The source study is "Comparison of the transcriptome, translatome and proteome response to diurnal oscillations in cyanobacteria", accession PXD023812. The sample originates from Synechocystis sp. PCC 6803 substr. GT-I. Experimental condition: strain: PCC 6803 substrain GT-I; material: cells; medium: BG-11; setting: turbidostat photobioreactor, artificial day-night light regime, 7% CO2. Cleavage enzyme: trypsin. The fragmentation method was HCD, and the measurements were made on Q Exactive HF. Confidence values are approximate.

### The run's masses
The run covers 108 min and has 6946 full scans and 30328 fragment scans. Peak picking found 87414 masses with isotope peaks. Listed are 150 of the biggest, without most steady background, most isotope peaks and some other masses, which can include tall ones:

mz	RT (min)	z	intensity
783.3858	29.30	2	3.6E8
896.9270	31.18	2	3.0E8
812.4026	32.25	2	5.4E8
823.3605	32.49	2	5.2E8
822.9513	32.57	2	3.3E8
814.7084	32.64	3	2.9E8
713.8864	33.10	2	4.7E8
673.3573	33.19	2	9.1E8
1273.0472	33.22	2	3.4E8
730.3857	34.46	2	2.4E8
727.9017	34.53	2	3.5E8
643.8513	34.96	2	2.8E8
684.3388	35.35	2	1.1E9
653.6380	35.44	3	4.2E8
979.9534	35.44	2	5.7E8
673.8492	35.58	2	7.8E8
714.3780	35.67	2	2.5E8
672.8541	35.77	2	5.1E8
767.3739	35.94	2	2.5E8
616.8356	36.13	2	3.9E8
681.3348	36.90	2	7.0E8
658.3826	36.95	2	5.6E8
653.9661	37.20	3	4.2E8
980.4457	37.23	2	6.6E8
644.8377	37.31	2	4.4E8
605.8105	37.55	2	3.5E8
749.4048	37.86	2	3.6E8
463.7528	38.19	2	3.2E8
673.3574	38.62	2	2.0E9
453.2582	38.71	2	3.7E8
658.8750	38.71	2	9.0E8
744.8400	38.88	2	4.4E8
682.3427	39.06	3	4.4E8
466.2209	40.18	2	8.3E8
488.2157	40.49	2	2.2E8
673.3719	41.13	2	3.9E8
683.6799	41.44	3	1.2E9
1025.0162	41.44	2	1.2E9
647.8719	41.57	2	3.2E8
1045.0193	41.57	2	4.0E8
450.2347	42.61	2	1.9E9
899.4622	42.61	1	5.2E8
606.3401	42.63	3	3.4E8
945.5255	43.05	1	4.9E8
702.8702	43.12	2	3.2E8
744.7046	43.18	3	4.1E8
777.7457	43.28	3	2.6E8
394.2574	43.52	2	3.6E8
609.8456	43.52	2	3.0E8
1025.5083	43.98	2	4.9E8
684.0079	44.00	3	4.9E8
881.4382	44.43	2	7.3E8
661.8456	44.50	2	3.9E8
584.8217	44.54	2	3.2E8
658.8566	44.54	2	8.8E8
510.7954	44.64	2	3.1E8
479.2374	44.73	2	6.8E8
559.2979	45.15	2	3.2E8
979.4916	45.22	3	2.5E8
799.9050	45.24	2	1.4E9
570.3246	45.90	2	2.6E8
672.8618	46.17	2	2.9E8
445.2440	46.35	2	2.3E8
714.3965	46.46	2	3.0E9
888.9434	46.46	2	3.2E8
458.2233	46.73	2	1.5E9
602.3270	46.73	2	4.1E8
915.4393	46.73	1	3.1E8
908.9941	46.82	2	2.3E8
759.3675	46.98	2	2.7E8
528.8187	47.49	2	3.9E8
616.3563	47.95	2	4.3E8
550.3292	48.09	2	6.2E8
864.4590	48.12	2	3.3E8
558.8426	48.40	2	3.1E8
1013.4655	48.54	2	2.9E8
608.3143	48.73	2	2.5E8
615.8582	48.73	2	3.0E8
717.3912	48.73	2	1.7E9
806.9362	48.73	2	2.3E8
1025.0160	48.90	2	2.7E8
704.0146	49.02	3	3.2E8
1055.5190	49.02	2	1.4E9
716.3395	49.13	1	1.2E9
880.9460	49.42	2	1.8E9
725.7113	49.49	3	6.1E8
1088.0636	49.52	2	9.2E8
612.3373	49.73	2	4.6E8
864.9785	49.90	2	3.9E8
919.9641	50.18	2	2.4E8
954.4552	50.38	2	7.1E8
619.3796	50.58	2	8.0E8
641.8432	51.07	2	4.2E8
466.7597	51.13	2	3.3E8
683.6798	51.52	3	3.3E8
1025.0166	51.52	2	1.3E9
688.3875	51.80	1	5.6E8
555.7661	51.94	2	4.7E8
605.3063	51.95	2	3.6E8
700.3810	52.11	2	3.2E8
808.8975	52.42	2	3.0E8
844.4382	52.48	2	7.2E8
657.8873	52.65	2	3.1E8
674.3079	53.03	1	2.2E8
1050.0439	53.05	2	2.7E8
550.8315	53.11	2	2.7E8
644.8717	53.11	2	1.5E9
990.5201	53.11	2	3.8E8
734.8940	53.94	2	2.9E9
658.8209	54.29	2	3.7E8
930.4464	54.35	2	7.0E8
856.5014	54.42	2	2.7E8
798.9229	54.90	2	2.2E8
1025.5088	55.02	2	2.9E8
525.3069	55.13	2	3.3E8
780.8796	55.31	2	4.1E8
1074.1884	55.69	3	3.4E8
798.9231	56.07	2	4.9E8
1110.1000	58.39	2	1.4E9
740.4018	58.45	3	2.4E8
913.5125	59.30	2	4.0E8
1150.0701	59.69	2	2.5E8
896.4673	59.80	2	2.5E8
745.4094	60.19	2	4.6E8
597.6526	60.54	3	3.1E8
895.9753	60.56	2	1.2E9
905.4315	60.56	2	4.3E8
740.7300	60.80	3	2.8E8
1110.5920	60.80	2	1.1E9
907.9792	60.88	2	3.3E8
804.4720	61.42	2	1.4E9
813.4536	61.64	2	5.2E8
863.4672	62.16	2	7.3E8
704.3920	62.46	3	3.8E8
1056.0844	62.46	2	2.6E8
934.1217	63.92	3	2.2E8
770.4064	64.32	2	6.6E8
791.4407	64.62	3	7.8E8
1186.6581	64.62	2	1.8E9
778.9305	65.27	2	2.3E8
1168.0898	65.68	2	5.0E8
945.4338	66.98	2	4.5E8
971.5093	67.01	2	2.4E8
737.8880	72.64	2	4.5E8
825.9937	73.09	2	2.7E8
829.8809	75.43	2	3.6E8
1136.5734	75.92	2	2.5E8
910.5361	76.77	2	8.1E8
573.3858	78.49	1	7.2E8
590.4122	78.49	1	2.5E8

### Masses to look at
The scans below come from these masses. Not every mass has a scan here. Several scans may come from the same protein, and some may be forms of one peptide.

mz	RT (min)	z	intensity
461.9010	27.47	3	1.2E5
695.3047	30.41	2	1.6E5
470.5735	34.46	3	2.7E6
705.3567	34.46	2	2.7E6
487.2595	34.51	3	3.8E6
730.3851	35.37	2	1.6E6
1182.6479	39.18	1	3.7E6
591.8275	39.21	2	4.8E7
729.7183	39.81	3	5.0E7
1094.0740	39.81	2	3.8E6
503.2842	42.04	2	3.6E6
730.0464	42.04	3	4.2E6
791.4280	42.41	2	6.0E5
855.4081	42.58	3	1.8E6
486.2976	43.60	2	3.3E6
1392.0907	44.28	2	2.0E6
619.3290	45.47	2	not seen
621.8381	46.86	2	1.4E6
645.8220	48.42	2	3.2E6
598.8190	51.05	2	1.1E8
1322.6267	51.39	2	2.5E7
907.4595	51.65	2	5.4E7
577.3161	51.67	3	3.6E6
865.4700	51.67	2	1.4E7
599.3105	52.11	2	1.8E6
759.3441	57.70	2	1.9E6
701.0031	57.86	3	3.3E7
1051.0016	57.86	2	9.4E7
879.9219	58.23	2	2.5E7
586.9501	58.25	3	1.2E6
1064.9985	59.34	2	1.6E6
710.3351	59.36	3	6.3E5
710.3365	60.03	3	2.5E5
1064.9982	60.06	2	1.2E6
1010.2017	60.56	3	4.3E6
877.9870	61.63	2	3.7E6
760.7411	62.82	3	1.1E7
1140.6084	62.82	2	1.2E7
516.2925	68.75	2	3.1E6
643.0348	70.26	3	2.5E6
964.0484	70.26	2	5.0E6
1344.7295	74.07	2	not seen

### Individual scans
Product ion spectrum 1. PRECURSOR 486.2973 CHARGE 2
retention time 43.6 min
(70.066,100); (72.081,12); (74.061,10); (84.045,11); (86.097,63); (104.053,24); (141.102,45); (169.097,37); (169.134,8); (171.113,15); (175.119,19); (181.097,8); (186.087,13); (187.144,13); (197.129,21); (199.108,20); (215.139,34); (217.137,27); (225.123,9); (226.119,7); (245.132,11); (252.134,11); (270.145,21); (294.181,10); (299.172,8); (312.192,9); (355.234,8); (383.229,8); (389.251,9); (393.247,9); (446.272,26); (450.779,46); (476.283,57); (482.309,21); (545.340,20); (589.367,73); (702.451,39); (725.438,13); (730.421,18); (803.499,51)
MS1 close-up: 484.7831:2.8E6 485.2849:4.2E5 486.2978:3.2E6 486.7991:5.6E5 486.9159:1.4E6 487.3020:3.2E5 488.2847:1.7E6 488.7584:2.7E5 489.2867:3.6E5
Fragment ions: 175.119 y1 | 389.251 y3 | 476.283 y4 | 589.367 y5 | 702.451 y6 | 803.499 y7 | 450.779 y8(2+) | 169.097 b2 | 270.145 b3 | 383.229 b4 | 393.247 y7-H2O(2+) | 252.134 b3-H2O | 141.102 a2 | 355.234 a4 | 171.113 PT-CO internal | 181.097 PT-H2O internal | 187.144 TL-CO internal | 197.129 TL-H2O internal | 199.108 PT internal | 215.139 TL internal | 294.181 PTL-H2O internal | 312.192 PTL internal | 70.066 immonium P | 74.061 immonium T | 86.097 immonium L/I
Rank 1: APTLLSLTR (confidence 99%)
Protein: Transketolase (tktA, P73282)

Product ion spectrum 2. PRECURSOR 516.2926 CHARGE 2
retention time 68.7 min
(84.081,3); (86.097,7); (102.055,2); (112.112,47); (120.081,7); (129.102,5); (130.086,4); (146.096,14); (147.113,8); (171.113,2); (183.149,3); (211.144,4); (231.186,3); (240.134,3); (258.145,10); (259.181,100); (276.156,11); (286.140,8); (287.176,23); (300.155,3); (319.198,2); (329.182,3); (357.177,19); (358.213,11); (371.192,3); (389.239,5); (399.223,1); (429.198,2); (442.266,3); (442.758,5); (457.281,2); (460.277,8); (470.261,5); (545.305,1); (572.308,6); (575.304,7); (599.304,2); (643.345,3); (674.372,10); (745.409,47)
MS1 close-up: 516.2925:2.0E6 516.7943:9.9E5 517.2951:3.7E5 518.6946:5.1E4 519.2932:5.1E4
Fragment ions: 147.113 y1 | 276.156 y2 | 389.239 y3 | 460.277 y4 | 575.304 y5 | 674.372 y6 | 745.409 y7 | 287.176 b2 | 358.213 b3 | 457.281 b4 | 572.308 b5 | 643.345 b6 | 129.102 y1-H2O | 130.086 y1-NH3 | 258.145 y2-H2O | 442.266 y4-H2O | 146.096 a1 | 259.181 a2 | 171.113 AV internal | 286.140 AVD internal | 300.155 DAI internal | 357.177 AVDA internal | 399.223 LAVD internal | 429.198 DAIE internal | 84.081 immonium K-NH3 | 86.097 immonium L/I | 102.055 immonium E | 120.081 immonium F
Rank 1: (+26)-FLAVDAIEK (confidence 80%); or none of these (confidence 20%)
Protein: Transketolase (tktA, P73282), if the peptide is right

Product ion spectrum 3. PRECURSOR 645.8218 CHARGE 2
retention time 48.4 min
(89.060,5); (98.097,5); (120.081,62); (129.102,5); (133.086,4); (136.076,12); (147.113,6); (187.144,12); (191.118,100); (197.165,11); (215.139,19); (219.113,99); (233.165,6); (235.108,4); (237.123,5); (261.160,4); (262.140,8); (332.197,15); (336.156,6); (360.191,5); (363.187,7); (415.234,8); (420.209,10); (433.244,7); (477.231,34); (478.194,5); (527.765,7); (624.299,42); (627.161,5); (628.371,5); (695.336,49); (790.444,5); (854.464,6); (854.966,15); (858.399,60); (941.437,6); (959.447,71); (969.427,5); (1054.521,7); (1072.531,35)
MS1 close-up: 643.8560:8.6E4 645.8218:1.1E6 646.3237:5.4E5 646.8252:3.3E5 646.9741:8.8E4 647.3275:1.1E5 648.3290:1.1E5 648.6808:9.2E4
Fragment ions: 147.113 y1 | 262.140 y2 | 363.187 y3 | 420.209 y4 | 477.231 y5 | 624.299 y6 | 695.336 y7 | 858.399 y8 | 959.447 y9 | 1072.531 y10 | 219.113 b2 | 332.197 b3 | 433.244 b4 | 129.102 y1-H2O | 941.437 y9-H2O | 1054.521 y10-H2O | 527.765 y10-H2O(2+) | 415.234 b4-H2O | 191.118 a2 | 187.144 LT-CO internal | 215.139 LT internal | 233.165 FL-CO internal | 235.108 YA internal | 261.160 FL internal | 336.156 TYA internal | 120.081 immonium F | 136.076 immonium Y
Rank 1: AFLTYAFGGTDK (confidence 99%)
Protein: Group 1 truncated hemoglobin GlbN (glbN, P73925)

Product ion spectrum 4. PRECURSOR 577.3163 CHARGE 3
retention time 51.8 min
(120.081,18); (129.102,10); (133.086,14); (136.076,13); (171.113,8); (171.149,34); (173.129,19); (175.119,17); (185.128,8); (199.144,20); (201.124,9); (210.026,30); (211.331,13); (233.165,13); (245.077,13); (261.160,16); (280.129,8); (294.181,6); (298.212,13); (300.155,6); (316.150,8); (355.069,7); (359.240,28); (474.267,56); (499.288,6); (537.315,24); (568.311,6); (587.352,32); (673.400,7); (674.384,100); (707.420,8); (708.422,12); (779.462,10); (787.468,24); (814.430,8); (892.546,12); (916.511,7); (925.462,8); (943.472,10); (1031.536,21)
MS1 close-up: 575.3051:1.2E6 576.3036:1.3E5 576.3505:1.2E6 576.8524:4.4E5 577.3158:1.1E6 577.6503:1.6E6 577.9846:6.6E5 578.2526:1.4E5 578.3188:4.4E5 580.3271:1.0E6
Fragment ions: 175.119 y1 | 359.240 y3 | 474.267 y4 | 587.352 y5 | 294.181 y5(2+) | 674.384 y6 | 787.468 y7 | 916.511 y8 | 1031.536 y9 | 199.144 b2 | 499.288 b5 | 814.430 b8 | 943.472 b9 | 568.311 b6-H2O | 925.462 b9-H2O | 171.149 a2 | 171.113 VA internal | 173.129 SL-CO internal | 185.128 AI internal | 201.124 SL internal | 245.077 DE internal | 300.155 IN(deam)A internal | 316.150 SLD internal
Rank 1: VVATQSLDELSIN(deam)AIR (confidence 99%)
Protein: Transketolase (tktA, P73282)

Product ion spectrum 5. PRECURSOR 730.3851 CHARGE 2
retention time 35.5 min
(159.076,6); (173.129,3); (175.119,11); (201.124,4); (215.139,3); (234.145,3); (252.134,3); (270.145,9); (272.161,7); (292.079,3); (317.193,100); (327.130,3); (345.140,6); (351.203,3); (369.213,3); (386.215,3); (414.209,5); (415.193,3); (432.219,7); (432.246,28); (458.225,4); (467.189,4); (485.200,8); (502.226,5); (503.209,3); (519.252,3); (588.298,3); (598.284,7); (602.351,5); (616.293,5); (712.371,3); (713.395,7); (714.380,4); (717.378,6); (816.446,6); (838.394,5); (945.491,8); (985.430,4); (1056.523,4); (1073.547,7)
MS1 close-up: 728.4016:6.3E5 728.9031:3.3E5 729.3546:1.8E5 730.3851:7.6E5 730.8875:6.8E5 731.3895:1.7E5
Fragment ions: 234.145 y2 | 432.246 y4 | 602.351 y6 | 717.378 y7 | 816.446 y8 | 945.491 y9 | 1073.547 y10 | 201.124 b2 | 1056.523 y10-NH3 | 270.145 b3-H2O | 369.213 b4-H2O | 173.129 a2
Rank 1: LSSVQEVDGIPTSK (confidence 99%)
Protein: Protein MrgA (mrgA, P73321)

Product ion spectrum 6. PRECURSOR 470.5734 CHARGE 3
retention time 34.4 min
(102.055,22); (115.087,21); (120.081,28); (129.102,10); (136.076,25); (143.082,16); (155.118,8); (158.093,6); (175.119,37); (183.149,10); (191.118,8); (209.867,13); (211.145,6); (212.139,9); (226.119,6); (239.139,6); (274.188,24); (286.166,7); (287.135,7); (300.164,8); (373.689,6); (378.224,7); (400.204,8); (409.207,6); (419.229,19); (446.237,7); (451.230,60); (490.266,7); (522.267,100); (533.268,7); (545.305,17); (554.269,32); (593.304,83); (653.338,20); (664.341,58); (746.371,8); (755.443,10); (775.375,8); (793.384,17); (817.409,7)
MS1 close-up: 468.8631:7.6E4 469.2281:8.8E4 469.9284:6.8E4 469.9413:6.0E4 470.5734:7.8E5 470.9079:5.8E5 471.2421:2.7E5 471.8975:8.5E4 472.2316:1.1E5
Fragment ions: 175.119 y1 | 451.230 y3 | 226.119 y3(2+) | 522.267 y4 | 593.304 y5 | 664.341 y6 | 793.384 y7 | 419.229 b3 | 746.371 b6 | 373.689 b6(2+) | 817.409 b7 | 409.207 b7(2+) | 158.093 y1-NH3 | 287.135 y2-NH3 | 775.375 y7-H2O | 239.139 b2-NH3 | 300.164 b5-H2O(2+) | 400.204 b7-H2O(2+) | 115.087 AA-CO internal | 143.082 AA internal | 490.266 KYPT internal | 102.055 immonium E | 120.081 immonium F | 136.076 immonium Y
Rank 1: (+26)-TKYPTEAAAFER (confidence 85%); or none of these (confidence 15%)
Protein: Transketolase (tktA, P73282)

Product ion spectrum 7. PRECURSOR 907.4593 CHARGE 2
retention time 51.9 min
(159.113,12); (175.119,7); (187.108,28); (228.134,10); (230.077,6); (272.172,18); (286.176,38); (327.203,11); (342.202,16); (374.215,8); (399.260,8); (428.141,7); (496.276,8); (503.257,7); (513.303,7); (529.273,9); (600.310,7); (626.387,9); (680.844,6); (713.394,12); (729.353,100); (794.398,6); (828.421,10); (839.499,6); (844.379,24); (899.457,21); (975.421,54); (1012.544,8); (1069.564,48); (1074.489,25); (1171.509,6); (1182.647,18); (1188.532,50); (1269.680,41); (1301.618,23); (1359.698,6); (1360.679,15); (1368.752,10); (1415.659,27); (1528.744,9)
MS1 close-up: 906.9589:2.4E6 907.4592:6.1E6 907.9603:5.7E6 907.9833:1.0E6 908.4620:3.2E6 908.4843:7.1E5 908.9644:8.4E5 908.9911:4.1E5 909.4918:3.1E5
Fragment ions: 175.119 y1 | 374.215 y3 | 503.257 y4 | 729.353 y6 | 844.379 y7 | 975.421 y8 | 1074.489 y9 | 1188.532 y10 | 1301.618 y11 | 1415.659 y12 | 1528.744 y13 | 187.108 b2 | 286.176 b3 | 399.260 b4 | 513.303 b5 | 626.387 b6 | 839.499 b8 | 1171.509 y10-NH3 | 496.276 b5-NH3 | 159.113 a2 | 228.134 LN internal | 327.203 VLN internal
Rank 1: SVVLNLNVMDPEEAQR (confidence 99%)
Protein: Cell division protein SepF (sepF, P73376)

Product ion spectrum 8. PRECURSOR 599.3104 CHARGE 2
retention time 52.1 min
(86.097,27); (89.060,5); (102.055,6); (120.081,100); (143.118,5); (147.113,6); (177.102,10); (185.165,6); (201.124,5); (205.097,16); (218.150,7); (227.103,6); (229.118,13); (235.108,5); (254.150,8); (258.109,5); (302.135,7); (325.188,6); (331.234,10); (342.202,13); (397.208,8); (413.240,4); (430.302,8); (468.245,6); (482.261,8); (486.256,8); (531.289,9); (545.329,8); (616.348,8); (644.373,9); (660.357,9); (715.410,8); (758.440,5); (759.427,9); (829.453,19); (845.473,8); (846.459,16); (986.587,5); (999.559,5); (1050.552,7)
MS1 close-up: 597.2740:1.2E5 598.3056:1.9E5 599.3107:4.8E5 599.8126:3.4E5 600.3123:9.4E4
Fragment ions: 147.113 y1 | 218.150 y2 | 331.234 y3 | 430.302 y4 | 545.329 y5 | 660.357 y6 | 759.427 y7 | 846.459 y8 | 1050.552 y10 | 205.097 b2 | 201.124 y2-NH3 | 177.102 a2 | 235.108 FS internal | 302.135 SVD internal | 86.097 immonium L/I | 120.081 immonium F
Rank 1: FGFSVDN(deam)VLAK (confidence 99%)
Protein: Transketolase (tktA, P73282)

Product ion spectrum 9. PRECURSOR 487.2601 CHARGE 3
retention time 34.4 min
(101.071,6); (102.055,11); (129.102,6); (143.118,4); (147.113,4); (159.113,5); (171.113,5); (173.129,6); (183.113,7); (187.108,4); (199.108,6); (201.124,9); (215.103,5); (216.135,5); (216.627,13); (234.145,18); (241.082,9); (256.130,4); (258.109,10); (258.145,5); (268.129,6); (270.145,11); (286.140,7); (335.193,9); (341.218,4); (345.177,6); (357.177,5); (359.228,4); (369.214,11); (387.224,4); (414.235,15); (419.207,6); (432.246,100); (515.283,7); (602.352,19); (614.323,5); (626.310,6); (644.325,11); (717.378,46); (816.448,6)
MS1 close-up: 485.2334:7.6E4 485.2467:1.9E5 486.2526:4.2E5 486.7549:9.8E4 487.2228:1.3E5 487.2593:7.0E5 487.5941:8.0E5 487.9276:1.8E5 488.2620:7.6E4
Same neutral mass as scan 5, in a different charge state. Shared peaks include scan 5's b2, y2, y4, y6, y7 and y8.
Fragment ions: 147.113 y1 | 234.145 y2 | 335.193 y3 | 432.246 y4 | 216.627 y4(2+) | 602.352 y6 | 717.378 y7 | 816.448 y8 | 201.124 b2 | 387.224 b4 | 515.283 b5 | 644.325 b6 | 129.102 y1-H2O | 216.135 y2-H2O | 414.235 y4-H2O | 183.113 b2-H2O | 270.145 b3-H2O | 369.214 b4-H2O | 626.310 b6-H2O | 173.129 a2 | 359.228 a4 | 143.118 GI-CO internal | 159.113 SV-CO internal | 171.113 GI internal | 187.108 SV internal | 199.108 PT internal | 215.103 VD internal | 258.109 QE internal | 286.140 DGI internal | 357.177 VQE internal | 101.071 immonium Q | 102.055 immonium E
Rank 1: LSSVQEVDGIPTSK (confidence 99%)
Protein: Protein MrgA (mrgA, P73321)

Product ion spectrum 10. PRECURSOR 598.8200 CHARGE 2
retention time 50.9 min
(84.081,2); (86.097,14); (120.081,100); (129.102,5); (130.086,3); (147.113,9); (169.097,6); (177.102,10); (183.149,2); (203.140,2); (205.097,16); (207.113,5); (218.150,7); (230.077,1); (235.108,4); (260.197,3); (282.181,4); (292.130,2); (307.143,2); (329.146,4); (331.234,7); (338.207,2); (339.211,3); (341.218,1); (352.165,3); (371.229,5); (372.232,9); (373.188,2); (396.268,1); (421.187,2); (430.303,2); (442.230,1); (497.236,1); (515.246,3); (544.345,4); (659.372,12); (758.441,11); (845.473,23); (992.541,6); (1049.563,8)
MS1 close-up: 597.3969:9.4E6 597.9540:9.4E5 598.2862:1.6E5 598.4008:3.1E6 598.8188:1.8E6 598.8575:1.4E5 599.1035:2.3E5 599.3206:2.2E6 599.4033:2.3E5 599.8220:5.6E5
Compared with scan 8, this peptide measures about 0.98 Da lighter. Recurring here: scan 8's b2, y1, y2, y3 and y4. Shifted by that mass: that scan's y5 to 544.345, y6 to 659.372, y7 to 758.441, y8 to 845.473, y10 to 1049.563.
Fragment ions: 147.113 y1 | 218.150 y2 | 331.234 y3 | 430.303 y4 | 544.345 y5 | 659.372 y6 | 758.441 y7 | 845.473 y8 | 992.541 y9 | 1049.563 y10 | 205.097 b2 | 352.165 b3 | 129.102 y1-H2O | 130.086 y1-NH3 | 421.187 b4-H2O | 177.102 a2 | 207.113 FS-CO internal | 230.077 DN internal | 235.108 FS internal | 292.130 GFS internal | 329.146 VDN internal | 442.230 DNVL internal | 84.081 immonium K-NH3 | 86.097 immonium L/I | 120.081 immonium F
Rank 1: FGFSVDNVLAK (confidence 99%)
Protein: Transketolase (tktA, P73282)

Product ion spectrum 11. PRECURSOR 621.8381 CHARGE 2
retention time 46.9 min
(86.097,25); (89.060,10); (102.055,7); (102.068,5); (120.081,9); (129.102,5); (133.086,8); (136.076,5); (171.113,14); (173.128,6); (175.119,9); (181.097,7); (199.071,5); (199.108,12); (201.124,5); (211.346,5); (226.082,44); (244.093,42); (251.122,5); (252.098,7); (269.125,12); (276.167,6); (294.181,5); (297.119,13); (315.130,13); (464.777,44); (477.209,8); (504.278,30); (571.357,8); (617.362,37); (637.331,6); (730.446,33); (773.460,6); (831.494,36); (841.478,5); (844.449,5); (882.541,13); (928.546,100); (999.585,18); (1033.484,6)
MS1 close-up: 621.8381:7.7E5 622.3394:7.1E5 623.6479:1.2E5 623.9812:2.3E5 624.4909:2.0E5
Fragment ions: 175.119 y1 | 276.167 y2 | 504.278 y4 | 617.362 y5 | 730.446 y6 | 831.494 y7 | 928.546 y8 | 464.777 y8(2+) | 999.585 y9 | 244.093 b2 | 315.130 b3 | 226.082 b2-H2O | 297.119 b3-H2O | 102.055 a1 | 171.113 PT-CO internal | 181.097 PT-H2O internal | 199.108 PT internal | 86.097 immonium L/I
Rank 1: ENAPTLLS(fo)LTR (confidence 85%); or none of these (confidence 15%)
Protein: Transketolase (tktA, P73282)

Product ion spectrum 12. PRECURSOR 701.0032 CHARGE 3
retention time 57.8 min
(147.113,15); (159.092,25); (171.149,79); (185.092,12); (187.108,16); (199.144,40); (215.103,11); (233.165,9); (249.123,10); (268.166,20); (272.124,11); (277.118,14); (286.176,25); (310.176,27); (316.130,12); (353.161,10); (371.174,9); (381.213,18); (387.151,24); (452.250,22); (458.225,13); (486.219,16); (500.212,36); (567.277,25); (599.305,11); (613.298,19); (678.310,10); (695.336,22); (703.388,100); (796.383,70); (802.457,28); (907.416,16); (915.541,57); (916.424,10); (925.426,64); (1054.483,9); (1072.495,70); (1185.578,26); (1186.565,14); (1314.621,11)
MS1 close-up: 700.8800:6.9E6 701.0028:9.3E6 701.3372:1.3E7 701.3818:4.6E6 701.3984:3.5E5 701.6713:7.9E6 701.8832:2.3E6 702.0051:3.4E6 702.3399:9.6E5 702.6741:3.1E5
Fragment ions: 147.113 y1 | 310.176 y2 | 381.213 y3 | 452.250 y4 | 567.277 y5 | 695.336 y6 | 796.383 y7 | 925.426 y8 | 1072.495 y9 | 1185.578 y10 | 1314.621 y11 | 199.144 b2 | 286.176 b3 | 916.424 b8 | 678.310 y6-NH3 | 907.416 y8-H2O | 1054.483 y9-H2O | 268.166 b3-H2O | 171.149 a2 | 185.092 PS internal | 187.108 VS internal | 249.123 FE-CO internal | 277.118 FE internal | 316.130 WE internal | 353.161 PSW-H2O internal | 371.174 PSW internal | 500.212 PSWE internal | 613.298 PSWEL internal | 159.092 immonium W
Rank 1: VVSMPSWELFETQDAAYK (confidence 99%)
Protein: Transketolase (tktA, P73282)
Apparently also in the isolation window: DVDGVLVPGGFGIR/2 at m/z 700.88, with 215.103 b2 | 387.151 b4 | 486.219 b5 | 599.305 b6 | 703.388 y7 | 802.457 y8 | 915.541 y9

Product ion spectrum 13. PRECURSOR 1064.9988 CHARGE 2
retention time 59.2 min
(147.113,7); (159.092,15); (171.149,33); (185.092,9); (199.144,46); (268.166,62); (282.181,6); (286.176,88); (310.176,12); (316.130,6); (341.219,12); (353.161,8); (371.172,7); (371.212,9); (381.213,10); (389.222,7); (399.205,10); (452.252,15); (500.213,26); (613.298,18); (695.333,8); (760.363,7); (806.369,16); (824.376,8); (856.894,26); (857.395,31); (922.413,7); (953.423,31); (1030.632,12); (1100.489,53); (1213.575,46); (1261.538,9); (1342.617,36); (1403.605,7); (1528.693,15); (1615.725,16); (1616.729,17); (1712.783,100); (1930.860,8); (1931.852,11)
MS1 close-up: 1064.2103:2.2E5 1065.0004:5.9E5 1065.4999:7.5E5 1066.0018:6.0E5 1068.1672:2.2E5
Relative to scan 12, the neutral mass is about 28.00 Da heavier. Recurring here: scan 12's b2, b3, y1, y2, y3, y4 and y6. Shifted by that mass: that scan's y7 to 824.376, y8 to 953.423, y9 to 1100.489, y10 to 1213.575, y11 to 1342.617.
Fragment ions: 147.113 y1 | 310.176 y2 | 381.213 y3 | 452.252 y4 | 695.333 y6 | 824.376 y7 | 953.423 y8 | 1100.489 y9 | 1213.575 y10 | 1342.617 y11 | 1528.693 y12 | 1615.725 y13 | 1712.783 y14 | 856.894 y14(2+) | 922.413 y15(2+) | 1930.860 y16 | 199.144 b2 | 286.176 b3 | 806.369 y7-H2O | 268.166 b3-H2O | 399.205 b4-H2O | 171.149 a2 | 185.092 PS internal | 316.130 WE internal | 353.161 PSW-H2O internal | 371.172 PSW internal | 500.213 PSWE internal | 613.298 PSWEL internal | 760.363 PSWELF internal | 159.092 immonium W | 857.395 y14(2+) 13C | 1616.729 y13 13C | 1931.852 y16 13C
Rank 1: VVSMPSWELFET(fo)QDAAYK (confidence 90%)
Protein: Transketolase (tktA, P73282)

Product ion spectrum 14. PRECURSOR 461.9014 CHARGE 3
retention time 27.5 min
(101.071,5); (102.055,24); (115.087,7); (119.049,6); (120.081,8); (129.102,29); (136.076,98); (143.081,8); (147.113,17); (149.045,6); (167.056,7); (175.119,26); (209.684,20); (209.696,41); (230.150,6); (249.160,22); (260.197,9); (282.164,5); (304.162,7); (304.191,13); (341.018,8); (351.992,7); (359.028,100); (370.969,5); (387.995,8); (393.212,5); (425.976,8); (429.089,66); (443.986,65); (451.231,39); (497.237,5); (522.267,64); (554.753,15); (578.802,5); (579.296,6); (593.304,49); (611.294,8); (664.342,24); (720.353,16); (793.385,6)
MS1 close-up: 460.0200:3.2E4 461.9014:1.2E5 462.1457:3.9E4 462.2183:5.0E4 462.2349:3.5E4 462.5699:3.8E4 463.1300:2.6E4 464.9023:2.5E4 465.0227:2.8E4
Relative to scan 6, this peptide measures about 26.02 Da lighter. Recurring here: that scan's y1, y3, y4, y5, y6 and y7. Moved by the same mass: that scan's b3 to 393.212, b6 to 720.353.
Fragment ions: 175.119 y1 | 304.162 y2 | 451.231 y3 | 522.267 y4 | 593.304 y5 | 664.342 y6 | 793.385 y7 | 230.150 b2 | 393.212 b3 | 720.353 b6 | 102.055 immonium E | 120.081 immonium F | 136.076 immonium Y
Rank 1: TKYPTEAAAFER (confidence 99%)
Protein: Transketolase (tktA, P73282)

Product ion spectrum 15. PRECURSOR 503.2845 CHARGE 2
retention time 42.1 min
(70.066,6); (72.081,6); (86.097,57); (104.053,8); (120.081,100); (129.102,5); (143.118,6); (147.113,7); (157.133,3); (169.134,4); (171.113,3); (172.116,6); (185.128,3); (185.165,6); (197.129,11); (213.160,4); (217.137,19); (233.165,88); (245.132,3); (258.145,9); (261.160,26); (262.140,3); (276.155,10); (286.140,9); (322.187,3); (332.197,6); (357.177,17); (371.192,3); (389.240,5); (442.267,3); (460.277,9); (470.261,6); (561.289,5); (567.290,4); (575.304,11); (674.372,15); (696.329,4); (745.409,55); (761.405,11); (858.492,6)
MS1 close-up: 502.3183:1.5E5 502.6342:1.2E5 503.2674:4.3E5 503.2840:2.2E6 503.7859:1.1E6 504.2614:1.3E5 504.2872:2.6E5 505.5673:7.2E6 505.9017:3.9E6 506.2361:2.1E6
Fragment ions: 147.113 y1 | 276.155 y2 | 389.240 y3 | 460.277 y4 | 575.304 y5 | 674.372 y6 | 745.409 y7 | 858.492 y8 | 261.160 b2 | 332.197 b3 | 129.102 y1-H2O | 258.145 y2-H2O | 442.267 y4-H2O | 233.165 a2 | 143.118 AV-CO internal | 157.133 LA-CO internal | 171.113 AV internal | 185.128 LA internal | 286.140 AVD internal | 357.177 AVDA internal | 72.081 immonium V | 86.097 immonium L/I | 120.081 immonium F
Rank 1: FLAVDAIEK (confidence 99%)
Protein: Transketolase (tktA, P73282)

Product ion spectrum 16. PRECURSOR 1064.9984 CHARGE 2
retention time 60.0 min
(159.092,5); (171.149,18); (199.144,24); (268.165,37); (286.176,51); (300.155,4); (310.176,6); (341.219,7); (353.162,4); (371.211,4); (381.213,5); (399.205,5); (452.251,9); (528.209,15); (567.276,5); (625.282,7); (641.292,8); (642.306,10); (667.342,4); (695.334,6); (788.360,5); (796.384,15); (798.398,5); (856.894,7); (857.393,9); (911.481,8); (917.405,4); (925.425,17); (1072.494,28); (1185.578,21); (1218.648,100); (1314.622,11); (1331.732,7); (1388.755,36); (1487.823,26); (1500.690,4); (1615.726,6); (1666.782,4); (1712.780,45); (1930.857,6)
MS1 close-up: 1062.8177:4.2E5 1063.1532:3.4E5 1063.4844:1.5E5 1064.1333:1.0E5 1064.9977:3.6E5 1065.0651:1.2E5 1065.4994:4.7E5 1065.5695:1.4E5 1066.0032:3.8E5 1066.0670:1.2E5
The same precursor as scan 13. A modification may sit on another residue here, which would move the fragments between the two sites. Shared peaks include that scan's y2, y3, y4, y6, y13, y14, y14(2+) and y16.
Fragment ions: 310.176 y2 | 381.213 y3 | 452.251 y4 | 567.276 y5 | 695.334 y6 | 796.384 y7 | 925.425 y8 | 1072.494 y9 | 1185.578 y10 | 1314.622 y11 | 1500.690 y12 | 1615.726 y13 | 1712.780 y14 | 856.894 y14(2+) | 1930.857 y16 | 199.144 b2 | 286.176 b3 | 268.165 b3-H2O | 399.205 b4-H2O | 171.149 a2 | 528.209 PS(fo)WE internal | 641.292 PS(fo)WEL internal | 788.360 PS(fo)WELF internal | 159.092 immonium W | 857.393 y14(2+) 13C
Rank 1: VVSMPS(fo)WELFETQDAAYK (confidence 90%)
Protein: Transketolase (tktA, P73282)

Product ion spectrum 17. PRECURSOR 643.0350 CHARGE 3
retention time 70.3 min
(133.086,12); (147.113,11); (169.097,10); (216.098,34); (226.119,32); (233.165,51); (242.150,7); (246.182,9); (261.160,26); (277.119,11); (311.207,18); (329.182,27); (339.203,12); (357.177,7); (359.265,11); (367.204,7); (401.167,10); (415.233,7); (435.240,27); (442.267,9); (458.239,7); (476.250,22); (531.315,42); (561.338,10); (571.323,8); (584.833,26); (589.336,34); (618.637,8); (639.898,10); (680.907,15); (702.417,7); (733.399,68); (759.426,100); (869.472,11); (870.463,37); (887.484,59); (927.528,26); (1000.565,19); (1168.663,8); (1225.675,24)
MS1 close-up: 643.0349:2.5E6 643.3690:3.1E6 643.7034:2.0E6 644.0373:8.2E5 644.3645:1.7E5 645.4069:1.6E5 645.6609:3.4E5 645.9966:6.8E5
Fragment ions: 147.113 y1 | 246.182 y2 | 359.265 y3 | 531.315 y5 | 887.484 y8 | 1000.565 y9 | 584.833 y11(2+) | 1225.675 y12 | 261.160 b2 | 476.250 b4 | 589.336 b5 | 702.417 b6 | 927.528 b9 | 1168.663 b11 | 869.472 y8-H2O | 870.463 y8-NH3 | 435.240 y8-H2O(2+) | 458.239 b4-H2O | 571.323 b5-H2O | 233.165 a2 | 561.338 a5 | 169.097 PA internal | 216.098 SQ internal | 226.119 GPA internal | 242.150 QI internal | 329.182 ISQ internal | 339.203 IGPA internal | 357.177 IQD internal | 401.167 DLGD internal | 442.267 ISQI internal
Rank 1: FISQIIGPAIQDLGDIVK (confidence 99%)
Protein: Sll1272 protein (sll1272, P73542)

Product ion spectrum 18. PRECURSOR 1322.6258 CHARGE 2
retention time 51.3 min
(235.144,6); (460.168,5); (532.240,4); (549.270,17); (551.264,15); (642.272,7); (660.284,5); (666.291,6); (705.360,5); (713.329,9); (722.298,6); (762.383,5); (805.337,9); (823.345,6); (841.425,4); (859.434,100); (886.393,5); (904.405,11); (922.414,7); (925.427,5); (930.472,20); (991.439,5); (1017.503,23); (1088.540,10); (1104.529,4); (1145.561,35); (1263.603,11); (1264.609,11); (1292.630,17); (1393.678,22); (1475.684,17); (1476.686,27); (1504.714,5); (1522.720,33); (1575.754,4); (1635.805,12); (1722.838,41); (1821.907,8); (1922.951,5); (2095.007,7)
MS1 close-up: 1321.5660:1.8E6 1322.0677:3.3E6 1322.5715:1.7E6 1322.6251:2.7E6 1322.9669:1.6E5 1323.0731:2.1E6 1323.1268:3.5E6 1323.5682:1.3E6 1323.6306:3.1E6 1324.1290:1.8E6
Fragment ions: 549.270 y4 | 705.360 y6 | 762.383 y7 | 859.434 y8 | 930.472 y9 | 1017.503 y10 | 1088.540 y11 | 1145.561 y12 | 1292.630 y13 | 1393.678 y14 | 1522.720 y15 | 1635.805 y16 | 1722.838 y17 | 1821.907 y18 | 1922.951 y19 | 2095.007 y21 | 722.298 b7 | 823.345 b8 | 922.414 b9 | 841.425 y8-H2O | 1504.714 y15-H2O | 532.240 b5-H2O | 805.337 b8-H2O | 904.405 b9-H2O | 991.439 b10-H2O | 1104.529 b11-H2O | 235.144 a2
Rank 1: YVGTEGDTVSIETFGASAPGGVC(cam)LEK (confidence 99%)
Protein: Transketolase (tktA, P73282)
Apparently also in the isolation window: AINESDM(ox)C(cam)MVPDPNTATIDPFC(cam)K/2 at m/z 1321.57, with 551.264 y4 | 666.291 y5 | 1263.603 y11 | 1475.684 y13

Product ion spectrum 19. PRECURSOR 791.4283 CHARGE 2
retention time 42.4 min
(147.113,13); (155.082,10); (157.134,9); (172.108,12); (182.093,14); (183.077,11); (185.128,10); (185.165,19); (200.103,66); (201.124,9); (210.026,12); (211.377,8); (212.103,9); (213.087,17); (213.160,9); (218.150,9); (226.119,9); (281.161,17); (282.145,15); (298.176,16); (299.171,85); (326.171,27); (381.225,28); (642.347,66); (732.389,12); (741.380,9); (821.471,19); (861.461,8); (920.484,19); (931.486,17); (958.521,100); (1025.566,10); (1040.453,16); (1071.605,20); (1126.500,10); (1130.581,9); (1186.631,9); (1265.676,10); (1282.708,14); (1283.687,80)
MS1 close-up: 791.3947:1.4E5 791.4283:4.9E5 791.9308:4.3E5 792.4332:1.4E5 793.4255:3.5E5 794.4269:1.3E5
Fragment ions: 147.113 y1 | 218.150 y2 | 861.461 y9 | 958.521 y10 | 1071.605 y11 | 1186.631 y12 | 1283.687 y13 | 642.347 y13(2+) | 200.103 b2 | 299.171 b3 | 201.124 y2-NH3 | 1265.676 y13-H2O | 182.093 b2-H2O | 183.077 b2-NH3 | 281.161 b3-H2O | 282.145 b3-NH3 | 172.108 a2 | 155.082 PG internal | 213.087 PN(deam) internal | 326.171 PN(deam)L internal
Rank 1: QAVPN(deam)LPGTSIDAVAK (confidence 99%)
Protein: Transketolase (tktA, P73282)

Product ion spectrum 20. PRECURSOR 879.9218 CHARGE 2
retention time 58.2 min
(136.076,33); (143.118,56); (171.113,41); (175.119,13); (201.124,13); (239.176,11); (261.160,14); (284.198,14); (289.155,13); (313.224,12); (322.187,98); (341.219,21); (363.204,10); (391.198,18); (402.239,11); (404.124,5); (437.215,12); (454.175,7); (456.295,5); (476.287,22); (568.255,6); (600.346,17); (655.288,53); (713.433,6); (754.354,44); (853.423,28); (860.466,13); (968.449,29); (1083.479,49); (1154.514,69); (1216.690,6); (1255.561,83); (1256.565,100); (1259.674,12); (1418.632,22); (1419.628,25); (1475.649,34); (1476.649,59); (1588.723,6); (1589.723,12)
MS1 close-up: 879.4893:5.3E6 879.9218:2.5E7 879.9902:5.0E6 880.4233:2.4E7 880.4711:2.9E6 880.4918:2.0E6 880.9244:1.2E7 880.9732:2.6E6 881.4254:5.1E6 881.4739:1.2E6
Fragment ions: 175.119 y1 | 322.187 y2 | 437.215 y3 | 568.255 y4 | 655.288 y5 | 754.354 y6 | 853.423 y7 | 968.449 y8 | 1083.479 y9 | 1154.514 y10 | 1255.561 y11 | 1418.632 y12 | 1475.649 y13 | 1588.723 y14 | 171.113 b2 | 284.198 b3 | 341.219 b4 | 143.118 a2 | 313.224 a4 | 136.076 immonium Y | 1256.565 y11 13C | 1419.628 y12 13C | 1476.649 y13 13C | 1589.723 y14 13C
Rank 1: GILGYTADDVVSMDFR (confidence 99%)
Protein: Glyceraldehyde-3-phosphate dehydrogenase 1 (gap1, P49433)

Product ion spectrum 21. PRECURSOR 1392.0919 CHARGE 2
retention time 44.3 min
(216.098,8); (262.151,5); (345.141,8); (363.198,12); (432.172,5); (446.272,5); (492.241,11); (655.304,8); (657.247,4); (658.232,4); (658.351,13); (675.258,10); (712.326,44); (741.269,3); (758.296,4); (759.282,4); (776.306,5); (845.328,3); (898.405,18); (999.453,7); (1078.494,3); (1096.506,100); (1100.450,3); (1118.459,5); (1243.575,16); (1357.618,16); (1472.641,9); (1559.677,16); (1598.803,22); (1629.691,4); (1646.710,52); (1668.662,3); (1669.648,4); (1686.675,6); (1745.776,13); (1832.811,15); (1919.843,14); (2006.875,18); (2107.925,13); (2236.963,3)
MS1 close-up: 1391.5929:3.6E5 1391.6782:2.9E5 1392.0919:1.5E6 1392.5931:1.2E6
Fragment ions: 262.151 y2 | 363.198 y3 | 492.241 y4 | 655.304 y5 | 712.326 y6 | 898.405 y7 | 999.453 y8 | 1096.506 y9 | 1243.575 y10 | 1357.618 y11 | 1472.641 y12 | 1559.677 y13 | 1646.710 y14 | 1745.776 y15 | 1832.811 y16 | 1919.843 y17 | 2006.875 y18 | 2107.925 y19 | 2236.963 y20 | 216.098 b2 | 345.141 b3 | 432.172 b4 | 675.258 b6 | 776.306 b7 | 1686.675 b16 | 1078.494 y9-H2O | 1629.691 y14-NH3 | 657.247 b6-H2O | 658.232 b6-NH3 | 758.296 b7-H2O | 759.282 b7-NH3 | 845.328 b8-H2O | 1118.459 b11-H2O | 1668.662 b16-H2O | 1669.648 b16-NH3
Rank 1: SQESNETSSSVSSDNFPTWGYETSR with an M+1 precursor (confidence 99%)
Protein: Cell division protein SepF (sepF, P73376)

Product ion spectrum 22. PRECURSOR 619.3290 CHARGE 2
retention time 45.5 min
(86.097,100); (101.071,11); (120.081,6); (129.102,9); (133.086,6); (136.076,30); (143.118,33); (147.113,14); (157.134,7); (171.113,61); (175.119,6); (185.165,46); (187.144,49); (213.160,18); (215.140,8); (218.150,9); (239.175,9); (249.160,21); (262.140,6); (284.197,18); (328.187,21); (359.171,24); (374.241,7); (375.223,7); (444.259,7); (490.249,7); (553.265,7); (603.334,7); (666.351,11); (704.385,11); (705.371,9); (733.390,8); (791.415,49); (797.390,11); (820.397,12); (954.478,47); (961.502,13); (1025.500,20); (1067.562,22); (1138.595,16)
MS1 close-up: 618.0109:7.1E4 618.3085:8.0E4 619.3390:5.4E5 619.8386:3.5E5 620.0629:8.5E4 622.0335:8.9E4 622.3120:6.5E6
Fragment ions: 147.113 y1 | 553.265 y5 | 666.351 y6 | 797.390 y7 | 1025.500 y9 | 1138.595 y10 | 213.160 b2 | 328.187 b3 | 129.102 y1-H2O | 733.390 y7-CH4SO | 961.502 y9-CH4SO | 185.165 a2 | 86.097 immonium L/I
Rank 1: VIDLMLTM(ox)ASK (confidence 99%)
Protein: Glyceraldehyde-3-phosphate dehydrogenase 1 (gap1, P49433)

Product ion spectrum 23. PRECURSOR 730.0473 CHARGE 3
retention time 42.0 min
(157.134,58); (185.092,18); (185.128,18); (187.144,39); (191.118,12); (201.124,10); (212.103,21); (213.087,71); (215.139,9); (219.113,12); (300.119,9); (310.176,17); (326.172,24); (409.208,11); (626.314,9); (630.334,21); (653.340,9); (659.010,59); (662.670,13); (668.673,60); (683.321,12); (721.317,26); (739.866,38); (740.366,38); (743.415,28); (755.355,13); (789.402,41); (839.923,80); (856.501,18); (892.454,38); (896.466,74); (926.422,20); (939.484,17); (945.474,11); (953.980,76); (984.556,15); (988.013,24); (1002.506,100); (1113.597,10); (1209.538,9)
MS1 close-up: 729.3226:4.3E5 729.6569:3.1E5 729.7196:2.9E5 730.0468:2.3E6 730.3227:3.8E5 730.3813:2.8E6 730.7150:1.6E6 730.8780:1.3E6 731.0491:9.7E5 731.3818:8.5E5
Fragment ions: 310.176 y2 | 626.314 y6 | 755.355 y7 | 926.422 y9 | 1209.538 y12 | 683.321 y13(2+) | 739.866 y14(2+) | 789.402 y15(2+) | 839.923 y16(2+) | 896.466 y17(2+) | 953.980 y18(2+) | 1002.506 y19(2+) | 668.673 y19(3+) | 185.128 b2 | 945.474 y18-NH3(2+) | 157.134 a2 | 185.092 PN(deam)-CO internal | 187.144 LT-CO internal | 201.124 TV internal | 213.087 PN(deam) internal | 215.139 LT internal | 326.172 IPN(deam) internal | 740.366 y14(2+) 13C
Rank 1: AIPN(deam)LTVIRPADGNETSGAYK (confidence 40%); or none of these (confidence 60%)
Protein: Transketolase (tktA, P73282), if the peptide is right

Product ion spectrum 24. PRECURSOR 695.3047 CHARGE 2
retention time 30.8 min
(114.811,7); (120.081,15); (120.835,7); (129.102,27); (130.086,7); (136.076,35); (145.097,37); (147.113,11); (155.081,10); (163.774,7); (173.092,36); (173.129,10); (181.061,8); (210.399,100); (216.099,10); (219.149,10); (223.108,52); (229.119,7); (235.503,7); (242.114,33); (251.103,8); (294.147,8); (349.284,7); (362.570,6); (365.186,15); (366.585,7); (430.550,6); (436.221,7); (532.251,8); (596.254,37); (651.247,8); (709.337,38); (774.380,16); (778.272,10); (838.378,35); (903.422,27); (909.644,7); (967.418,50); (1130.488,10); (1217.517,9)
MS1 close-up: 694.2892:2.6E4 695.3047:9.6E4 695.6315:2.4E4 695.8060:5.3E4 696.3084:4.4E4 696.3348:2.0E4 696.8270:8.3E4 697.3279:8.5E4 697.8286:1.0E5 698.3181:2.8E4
Fragment ions: 147.113 y1 | 294.147 y2 | 365.186 y3 | 436.221 y4 | 596.254 y5 | 709.337 y6 | 838.378 y7 | 967.418 y8 | 1130.488 y9 | 1217.517 y10 | 173.092 b2 | 129.102 y1-H2O | 130.086 y1-NH3 | 532.251 y5-CH4SO | 774.380 y7-CH4SO | 903.422 y8-CH4SO | 155.081 b2-H2O | 242.114 b3-H2O | 145.097 a2 | 223.108 SY-CO internal | 251.103 SY internal | 136.076 immonium Y
Rank 1: ATSYEEIC(cam)AAM(ox)K (confidence 99%)
Protein: Glyceraldehyde-3-phosphate dehydrogenase 1 (gap1, P49433)

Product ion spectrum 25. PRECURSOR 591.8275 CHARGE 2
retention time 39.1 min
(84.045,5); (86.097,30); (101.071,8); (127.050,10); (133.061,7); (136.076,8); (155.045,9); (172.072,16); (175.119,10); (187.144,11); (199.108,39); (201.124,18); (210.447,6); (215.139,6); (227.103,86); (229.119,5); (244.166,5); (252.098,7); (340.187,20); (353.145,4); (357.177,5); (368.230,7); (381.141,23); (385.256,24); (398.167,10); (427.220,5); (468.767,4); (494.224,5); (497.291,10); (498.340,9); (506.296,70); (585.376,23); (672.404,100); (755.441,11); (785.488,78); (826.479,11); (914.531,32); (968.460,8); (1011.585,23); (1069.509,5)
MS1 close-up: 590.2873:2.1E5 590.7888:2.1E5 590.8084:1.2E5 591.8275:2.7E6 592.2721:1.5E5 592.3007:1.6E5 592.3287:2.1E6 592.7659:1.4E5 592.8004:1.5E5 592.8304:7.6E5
Fragment ions: 175.119 y1 | 385.256 y3 | 498.340 y4 | 585.376 y5 | 672.404 y6 | 785.488 y7 | 914.531 y8 | 1011.585 y9 | 506.296 y9(2+) | 172.072 b2 | 398.167 b4 | 368.230 y3-NH3 | 497.291 y9-H2O(2+) | 155.045 b2-NH3 | 252.098 b3-NH3 | 381.141 b4-NH3 | 494.224 b5-NH3 | 199.108 PE-CO internal | 201.124 IS internal | 227.103 PE internal | 340.187 PEI internal | 427.220 PEIS internal | 84.045 immonium E-H2O | 86.097 immonium L/I
Rank 1: GNPEISSLPLR (confidence 99%)
Protein: Sll1272 protein (sll1272, P73542)

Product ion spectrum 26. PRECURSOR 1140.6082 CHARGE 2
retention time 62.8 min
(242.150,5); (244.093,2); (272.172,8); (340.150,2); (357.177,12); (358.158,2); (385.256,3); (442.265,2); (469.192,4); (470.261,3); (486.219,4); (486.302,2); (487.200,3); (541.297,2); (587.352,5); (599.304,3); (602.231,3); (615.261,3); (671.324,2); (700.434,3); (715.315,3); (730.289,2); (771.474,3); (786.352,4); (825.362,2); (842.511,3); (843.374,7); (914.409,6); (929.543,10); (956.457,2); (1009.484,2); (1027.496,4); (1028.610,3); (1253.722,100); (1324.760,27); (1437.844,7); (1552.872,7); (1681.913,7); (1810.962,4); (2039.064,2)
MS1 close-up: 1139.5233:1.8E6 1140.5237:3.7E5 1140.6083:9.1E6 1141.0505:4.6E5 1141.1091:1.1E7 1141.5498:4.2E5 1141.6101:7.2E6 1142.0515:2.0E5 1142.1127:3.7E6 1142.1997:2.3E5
Fragment ions: 272.172 y2 | 385.256 y3 | 486.302 y4 | 587.352 y5 | 700.434 y6 | 771.474 y7 | 842.511 y8 | 929.543 y9 | 1028.610 y10 | 1253.722 y12 | 1324.760 y13 | 1437.844 y14 | 1552.872 y15 | 1681.913 y16 | 1810.962 y17 | 2039.064 y19 | 242.150 b2 | 357.177 b3 | 470.261 b4 | 599.304 b5 | 843.374 b7 | 956.457 b8 | 1027.496 b9 | 340.150 b3-NH3 | 825.362 b7-H2O | 1009.484 b9-H2O | 442.265 a4 | 244.093 QD internal | 358.158 DLE internal | 486.219 QDLE internal | 487.200 DLEE internal
Rank 1: IQDLEEDLAPQVSAALTTLPR (confidence 99%)
Protein: Slr0111 protein (slr0111, Q55887)

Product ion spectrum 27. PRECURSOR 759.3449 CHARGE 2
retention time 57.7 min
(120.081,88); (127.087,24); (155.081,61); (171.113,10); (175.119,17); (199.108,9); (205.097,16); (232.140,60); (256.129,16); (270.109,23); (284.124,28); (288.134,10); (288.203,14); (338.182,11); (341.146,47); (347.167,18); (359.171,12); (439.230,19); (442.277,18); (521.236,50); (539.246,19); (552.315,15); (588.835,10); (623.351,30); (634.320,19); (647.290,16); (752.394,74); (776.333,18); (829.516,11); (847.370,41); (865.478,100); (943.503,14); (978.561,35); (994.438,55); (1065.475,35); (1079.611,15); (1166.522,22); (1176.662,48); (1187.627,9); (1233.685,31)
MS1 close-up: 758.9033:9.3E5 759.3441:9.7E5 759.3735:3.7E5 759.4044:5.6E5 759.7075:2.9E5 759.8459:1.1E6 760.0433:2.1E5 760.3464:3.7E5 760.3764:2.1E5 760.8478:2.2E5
Fragment ions: 175.119 y1 | 232.140 y2 | 347.167 y3 | 647.290 y5 | 776.333 y6 | 847.370 y7 | 994.438 y8 | 1065.475 y9 | 1166.522 y10 | 205.097 b2 | 120.081 immonium F
Rank 1: FGFTAFAENWN(deam)GR (confidence 99%)
Protein: High light-inducible protein HliC (hliC, P73563)

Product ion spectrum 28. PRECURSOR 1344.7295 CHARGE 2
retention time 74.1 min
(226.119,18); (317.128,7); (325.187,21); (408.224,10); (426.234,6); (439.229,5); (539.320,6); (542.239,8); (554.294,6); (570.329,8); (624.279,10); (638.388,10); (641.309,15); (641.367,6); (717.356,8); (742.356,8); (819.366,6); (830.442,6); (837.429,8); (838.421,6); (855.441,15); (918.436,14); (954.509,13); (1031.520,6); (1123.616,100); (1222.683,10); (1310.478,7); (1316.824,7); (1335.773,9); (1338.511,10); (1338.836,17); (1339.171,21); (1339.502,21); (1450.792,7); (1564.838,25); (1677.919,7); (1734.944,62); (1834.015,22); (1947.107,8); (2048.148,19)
Fragment ions: 570.329 y4 | 641.367 y5 | 1123.616 y10 | 1222.683 y11 | 1335.773 y12 | 1450.792 y13 | 1564.838 y14 | 1677.919 y15 | 1734.944 y16 | 1834.015 y17 | 1947.107 y18 | 2048.148 y19 | 317.128 b3 | 542.239 b5 | 641.309 b6 | 742.356 b7 | 855.441 b8 | 954.509 b9 | 624.279 b6-NH3 | 837.429 b8-H2O | 838.421 b8-NH3 | 226.119 PQ internal | 325.187 PQV internal | 426.234 PQVT internal | 439.229 NPQV internal | 539.320 PQVTL internal | 554.294 PASNLA internal | 638.388 PQVTLV internal
Rank 1: MANPQVTLVGINDLVPASNLAYLFK (confidence 99%)
Protein: Glyceraldehyde-3-phosphate dehydrogenase 1 (gap1, P49433)

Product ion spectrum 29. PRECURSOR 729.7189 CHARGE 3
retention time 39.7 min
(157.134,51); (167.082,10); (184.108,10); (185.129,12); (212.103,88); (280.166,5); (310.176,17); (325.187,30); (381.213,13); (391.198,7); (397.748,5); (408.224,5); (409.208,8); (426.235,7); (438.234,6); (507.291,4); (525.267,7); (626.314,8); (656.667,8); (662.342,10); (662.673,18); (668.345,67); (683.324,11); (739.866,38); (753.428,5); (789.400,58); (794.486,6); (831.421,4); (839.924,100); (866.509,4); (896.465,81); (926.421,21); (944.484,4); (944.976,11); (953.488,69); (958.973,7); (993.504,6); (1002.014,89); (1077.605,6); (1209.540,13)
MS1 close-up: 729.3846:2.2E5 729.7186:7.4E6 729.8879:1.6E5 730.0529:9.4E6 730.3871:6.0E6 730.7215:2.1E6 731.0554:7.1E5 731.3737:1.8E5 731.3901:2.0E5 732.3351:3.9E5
Fragment ions: 310.176 y2 | 381.213 y3 | 438.234 y4 | 525.267 y5 | 626.314 y6 | 926.421 y9 | 1209.540 y12 | 683.324 y13(2+) | 739.866 y14(2+) | 789.400 y15(2+) | 839.924 y16(2+) | 896.465 y17(2+) | 953.488 y18(2+) | 1002.014 y19(2+) | 668.345 y19(3+) | 185.129 b2 | 944.484 y18-H2O(2+) | 944.976 y18-NH3(2+) | 993.504 y19-NH3(2+) | 157.134 a2 | 184.108 PN-CO internal | 212.103 PN internal | 325.187 IPN internal | 426.235 PNLT internal
Rank 1: AIPNLTVIRPADGNETSGAYK (confidence 99%)
Protein: Transketolase (tktA, P73282)

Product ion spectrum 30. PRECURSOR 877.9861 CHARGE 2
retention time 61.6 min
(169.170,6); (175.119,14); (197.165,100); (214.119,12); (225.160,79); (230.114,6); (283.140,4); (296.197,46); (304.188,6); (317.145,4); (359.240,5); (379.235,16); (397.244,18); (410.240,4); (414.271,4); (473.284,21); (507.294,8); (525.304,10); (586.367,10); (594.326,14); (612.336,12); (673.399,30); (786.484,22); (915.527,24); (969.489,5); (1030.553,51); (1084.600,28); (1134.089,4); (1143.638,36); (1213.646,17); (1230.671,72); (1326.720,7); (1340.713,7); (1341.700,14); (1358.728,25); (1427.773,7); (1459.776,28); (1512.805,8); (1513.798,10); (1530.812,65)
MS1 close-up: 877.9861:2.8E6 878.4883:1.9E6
Fragment ions: 175.119 y1 | 359.240 y3 | 473.284 y4 | 586.367 y5 | 673.399 y6 | 786.484 y7 | 915.527 y8 | 1030.553 y9 | 1143.638 y10 | 1230.671 y11 | 1358.728 y12 | 1459.776 y13 | 1530.812 y14 | 225.160 b2 | 296.197 b3 | 397.244 b4 | 525.304 b5 | 612.336 b6 | 969.489 b9 | 1213.646 y11-NH3 | 1340.713 y12-H2O | 1341.700 y12-NH3 | 1512.805 y14-H2O | 1513.798 y14-NH3 | 379.235 b4-H2O | 507.294 b5-H2O | 594.326 b6-H2O | 197.165 a2 | 230.114 TQ internal | 317.145 TQS internal
Rank 1: (+26)-VVATQSLDELSINAIR (confidence 80%); or none of these (confidence 20%)
Protein: Transketolase (tktA, P73282), if the peptide is right

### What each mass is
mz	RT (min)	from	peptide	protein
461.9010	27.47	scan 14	TKYPTEAAAFER	tktA
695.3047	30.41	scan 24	ATSYEEIC(cam)AAM(ox)K	gap1
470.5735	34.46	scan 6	(+26)-TKYPTEAAAFER	tktA
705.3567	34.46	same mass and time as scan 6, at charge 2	(+26)-TKYPTEAAAFER	tktA
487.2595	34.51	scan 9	LSSVQEVDGIPTSK	mrgA
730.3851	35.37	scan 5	LSSVQEVDGIPTSK	mrgA
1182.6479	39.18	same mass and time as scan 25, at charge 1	GNPEISSLPLR	Sll1272 protein (P73542)
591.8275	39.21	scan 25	GNPEISSLPLR	Sll1272 protein (P73542)
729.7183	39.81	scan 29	AIPNLTVIRPADGNETSGAYK	tktA
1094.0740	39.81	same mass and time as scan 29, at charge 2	AIPNLTVIRPADGNETSGAYK	tktA
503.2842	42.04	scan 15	FLAVDAIEK	tktA
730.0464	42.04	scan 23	AIPN(deam)LTVIRPADGNETSGAYK (only a guess)	tktA, if the peptide is right
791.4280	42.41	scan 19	QAVPN(deam)LPGTSIDAVAK	tktA
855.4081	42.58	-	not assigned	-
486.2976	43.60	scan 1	APTLLSLTR	tktA
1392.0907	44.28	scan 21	SQESNETSSSVSSDNFPTWGYETSR with an M+1 precursor	sepF
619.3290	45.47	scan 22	VIDLMLTM(ox)ASK	gap1
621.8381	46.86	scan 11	ENAPTLLS(fo)LTR	tktA
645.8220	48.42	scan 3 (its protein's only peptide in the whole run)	AFLTYAFGGTDK	glbN (rests on one peptide)
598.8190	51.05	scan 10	FGFSVDNVLAK	tktA
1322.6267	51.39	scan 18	YVGTEGDTVSIETFGASAPGGVC(cam)LEK	tktA
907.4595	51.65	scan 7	SVVLNLNVMDPEEAQR	sepF
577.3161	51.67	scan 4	VVATQSLDELSIN(deam)AIR	tktA
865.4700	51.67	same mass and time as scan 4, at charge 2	VVATQSLDELSIN(deam)AIR	tktA
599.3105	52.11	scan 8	FGFSVDN(deam)VLAK	tktA
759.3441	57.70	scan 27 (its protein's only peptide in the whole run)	FGFTAFAENWN(deam)GR	hliC (rests on one peptide)
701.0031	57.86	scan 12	VVSMPSWELFETQDAAYK	tktA
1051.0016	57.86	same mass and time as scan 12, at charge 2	VVSMPSWELFETQDAAYK	tktA
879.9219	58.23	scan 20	GILGYTADDVVSMDFR	gap1
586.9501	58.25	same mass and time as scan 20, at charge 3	GILGYTADDVVSMDFR	gap1
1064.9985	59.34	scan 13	VVSMPSWELFET(fo)QDAAYK	tktA
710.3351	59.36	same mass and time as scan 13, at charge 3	VVSMPSWELFET(fo)QDAAYK	tktA
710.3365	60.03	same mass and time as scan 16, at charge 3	VVSMPS(fo)WELFETQDAAYK	tktA
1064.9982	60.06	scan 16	VVSMPS(fo)WELFETQDAAYK	tktA
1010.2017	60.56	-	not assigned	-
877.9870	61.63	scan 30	(+26)-VVATQSLDELSINAIR (uncertain)	tktA, if the peptide is right
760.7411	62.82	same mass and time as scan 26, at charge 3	IQDLEEDLAPQVSAALTTLPR	Slr0111 protein (Q55887)
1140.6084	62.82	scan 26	IQDLEEDLAPQVSAALTTLPR	Slr0111 protein (Q55887)
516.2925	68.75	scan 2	(+26)-FLAVDAIEK (uncertain)	tktA, if the peptide is right
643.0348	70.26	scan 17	FISQIIGPAIQDLGDIVK	Sll1272 protein (P73542)
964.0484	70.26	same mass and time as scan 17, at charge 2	FISQIIGPAIQDLGDIVK	Sll1272 protein (P73542)
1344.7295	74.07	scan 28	MANPQVTLVGINDLVPASNLAYLFK	gap1

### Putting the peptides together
- Scans 1, 4, 6, 8, 10, 11, 12, 13, 14, 15, 16, 18, 19 and 29: 10 peptides of Transketolase (tktA, P73282). These scans cover residues 2-26, 324-335, 490-510, 518-544, 586-603 and 628-664 of its 670 residues. Scans 2, 23 and 30 may belong here too.
- Scans 7 and 21: 2 peptides of Cell division protein SepF (sepF, P73376). These scans cover residues 104-119 and 159-183 of its 186 residues.
- Scans 17 and 25: 2 peptides of Sll1272 protein (sll1272, P73542). These scans cover residues 31-48 and 74-84 of its 256 residues.
- Scans 20, 22, 24 and 28: 4 peptides of Glyceraldehyde-3-phosphate dehydrogenase 1 (gap1, P49433). These scans cover residues 21-45, 253-264, 273-288 and 325-335 of its 339 residues.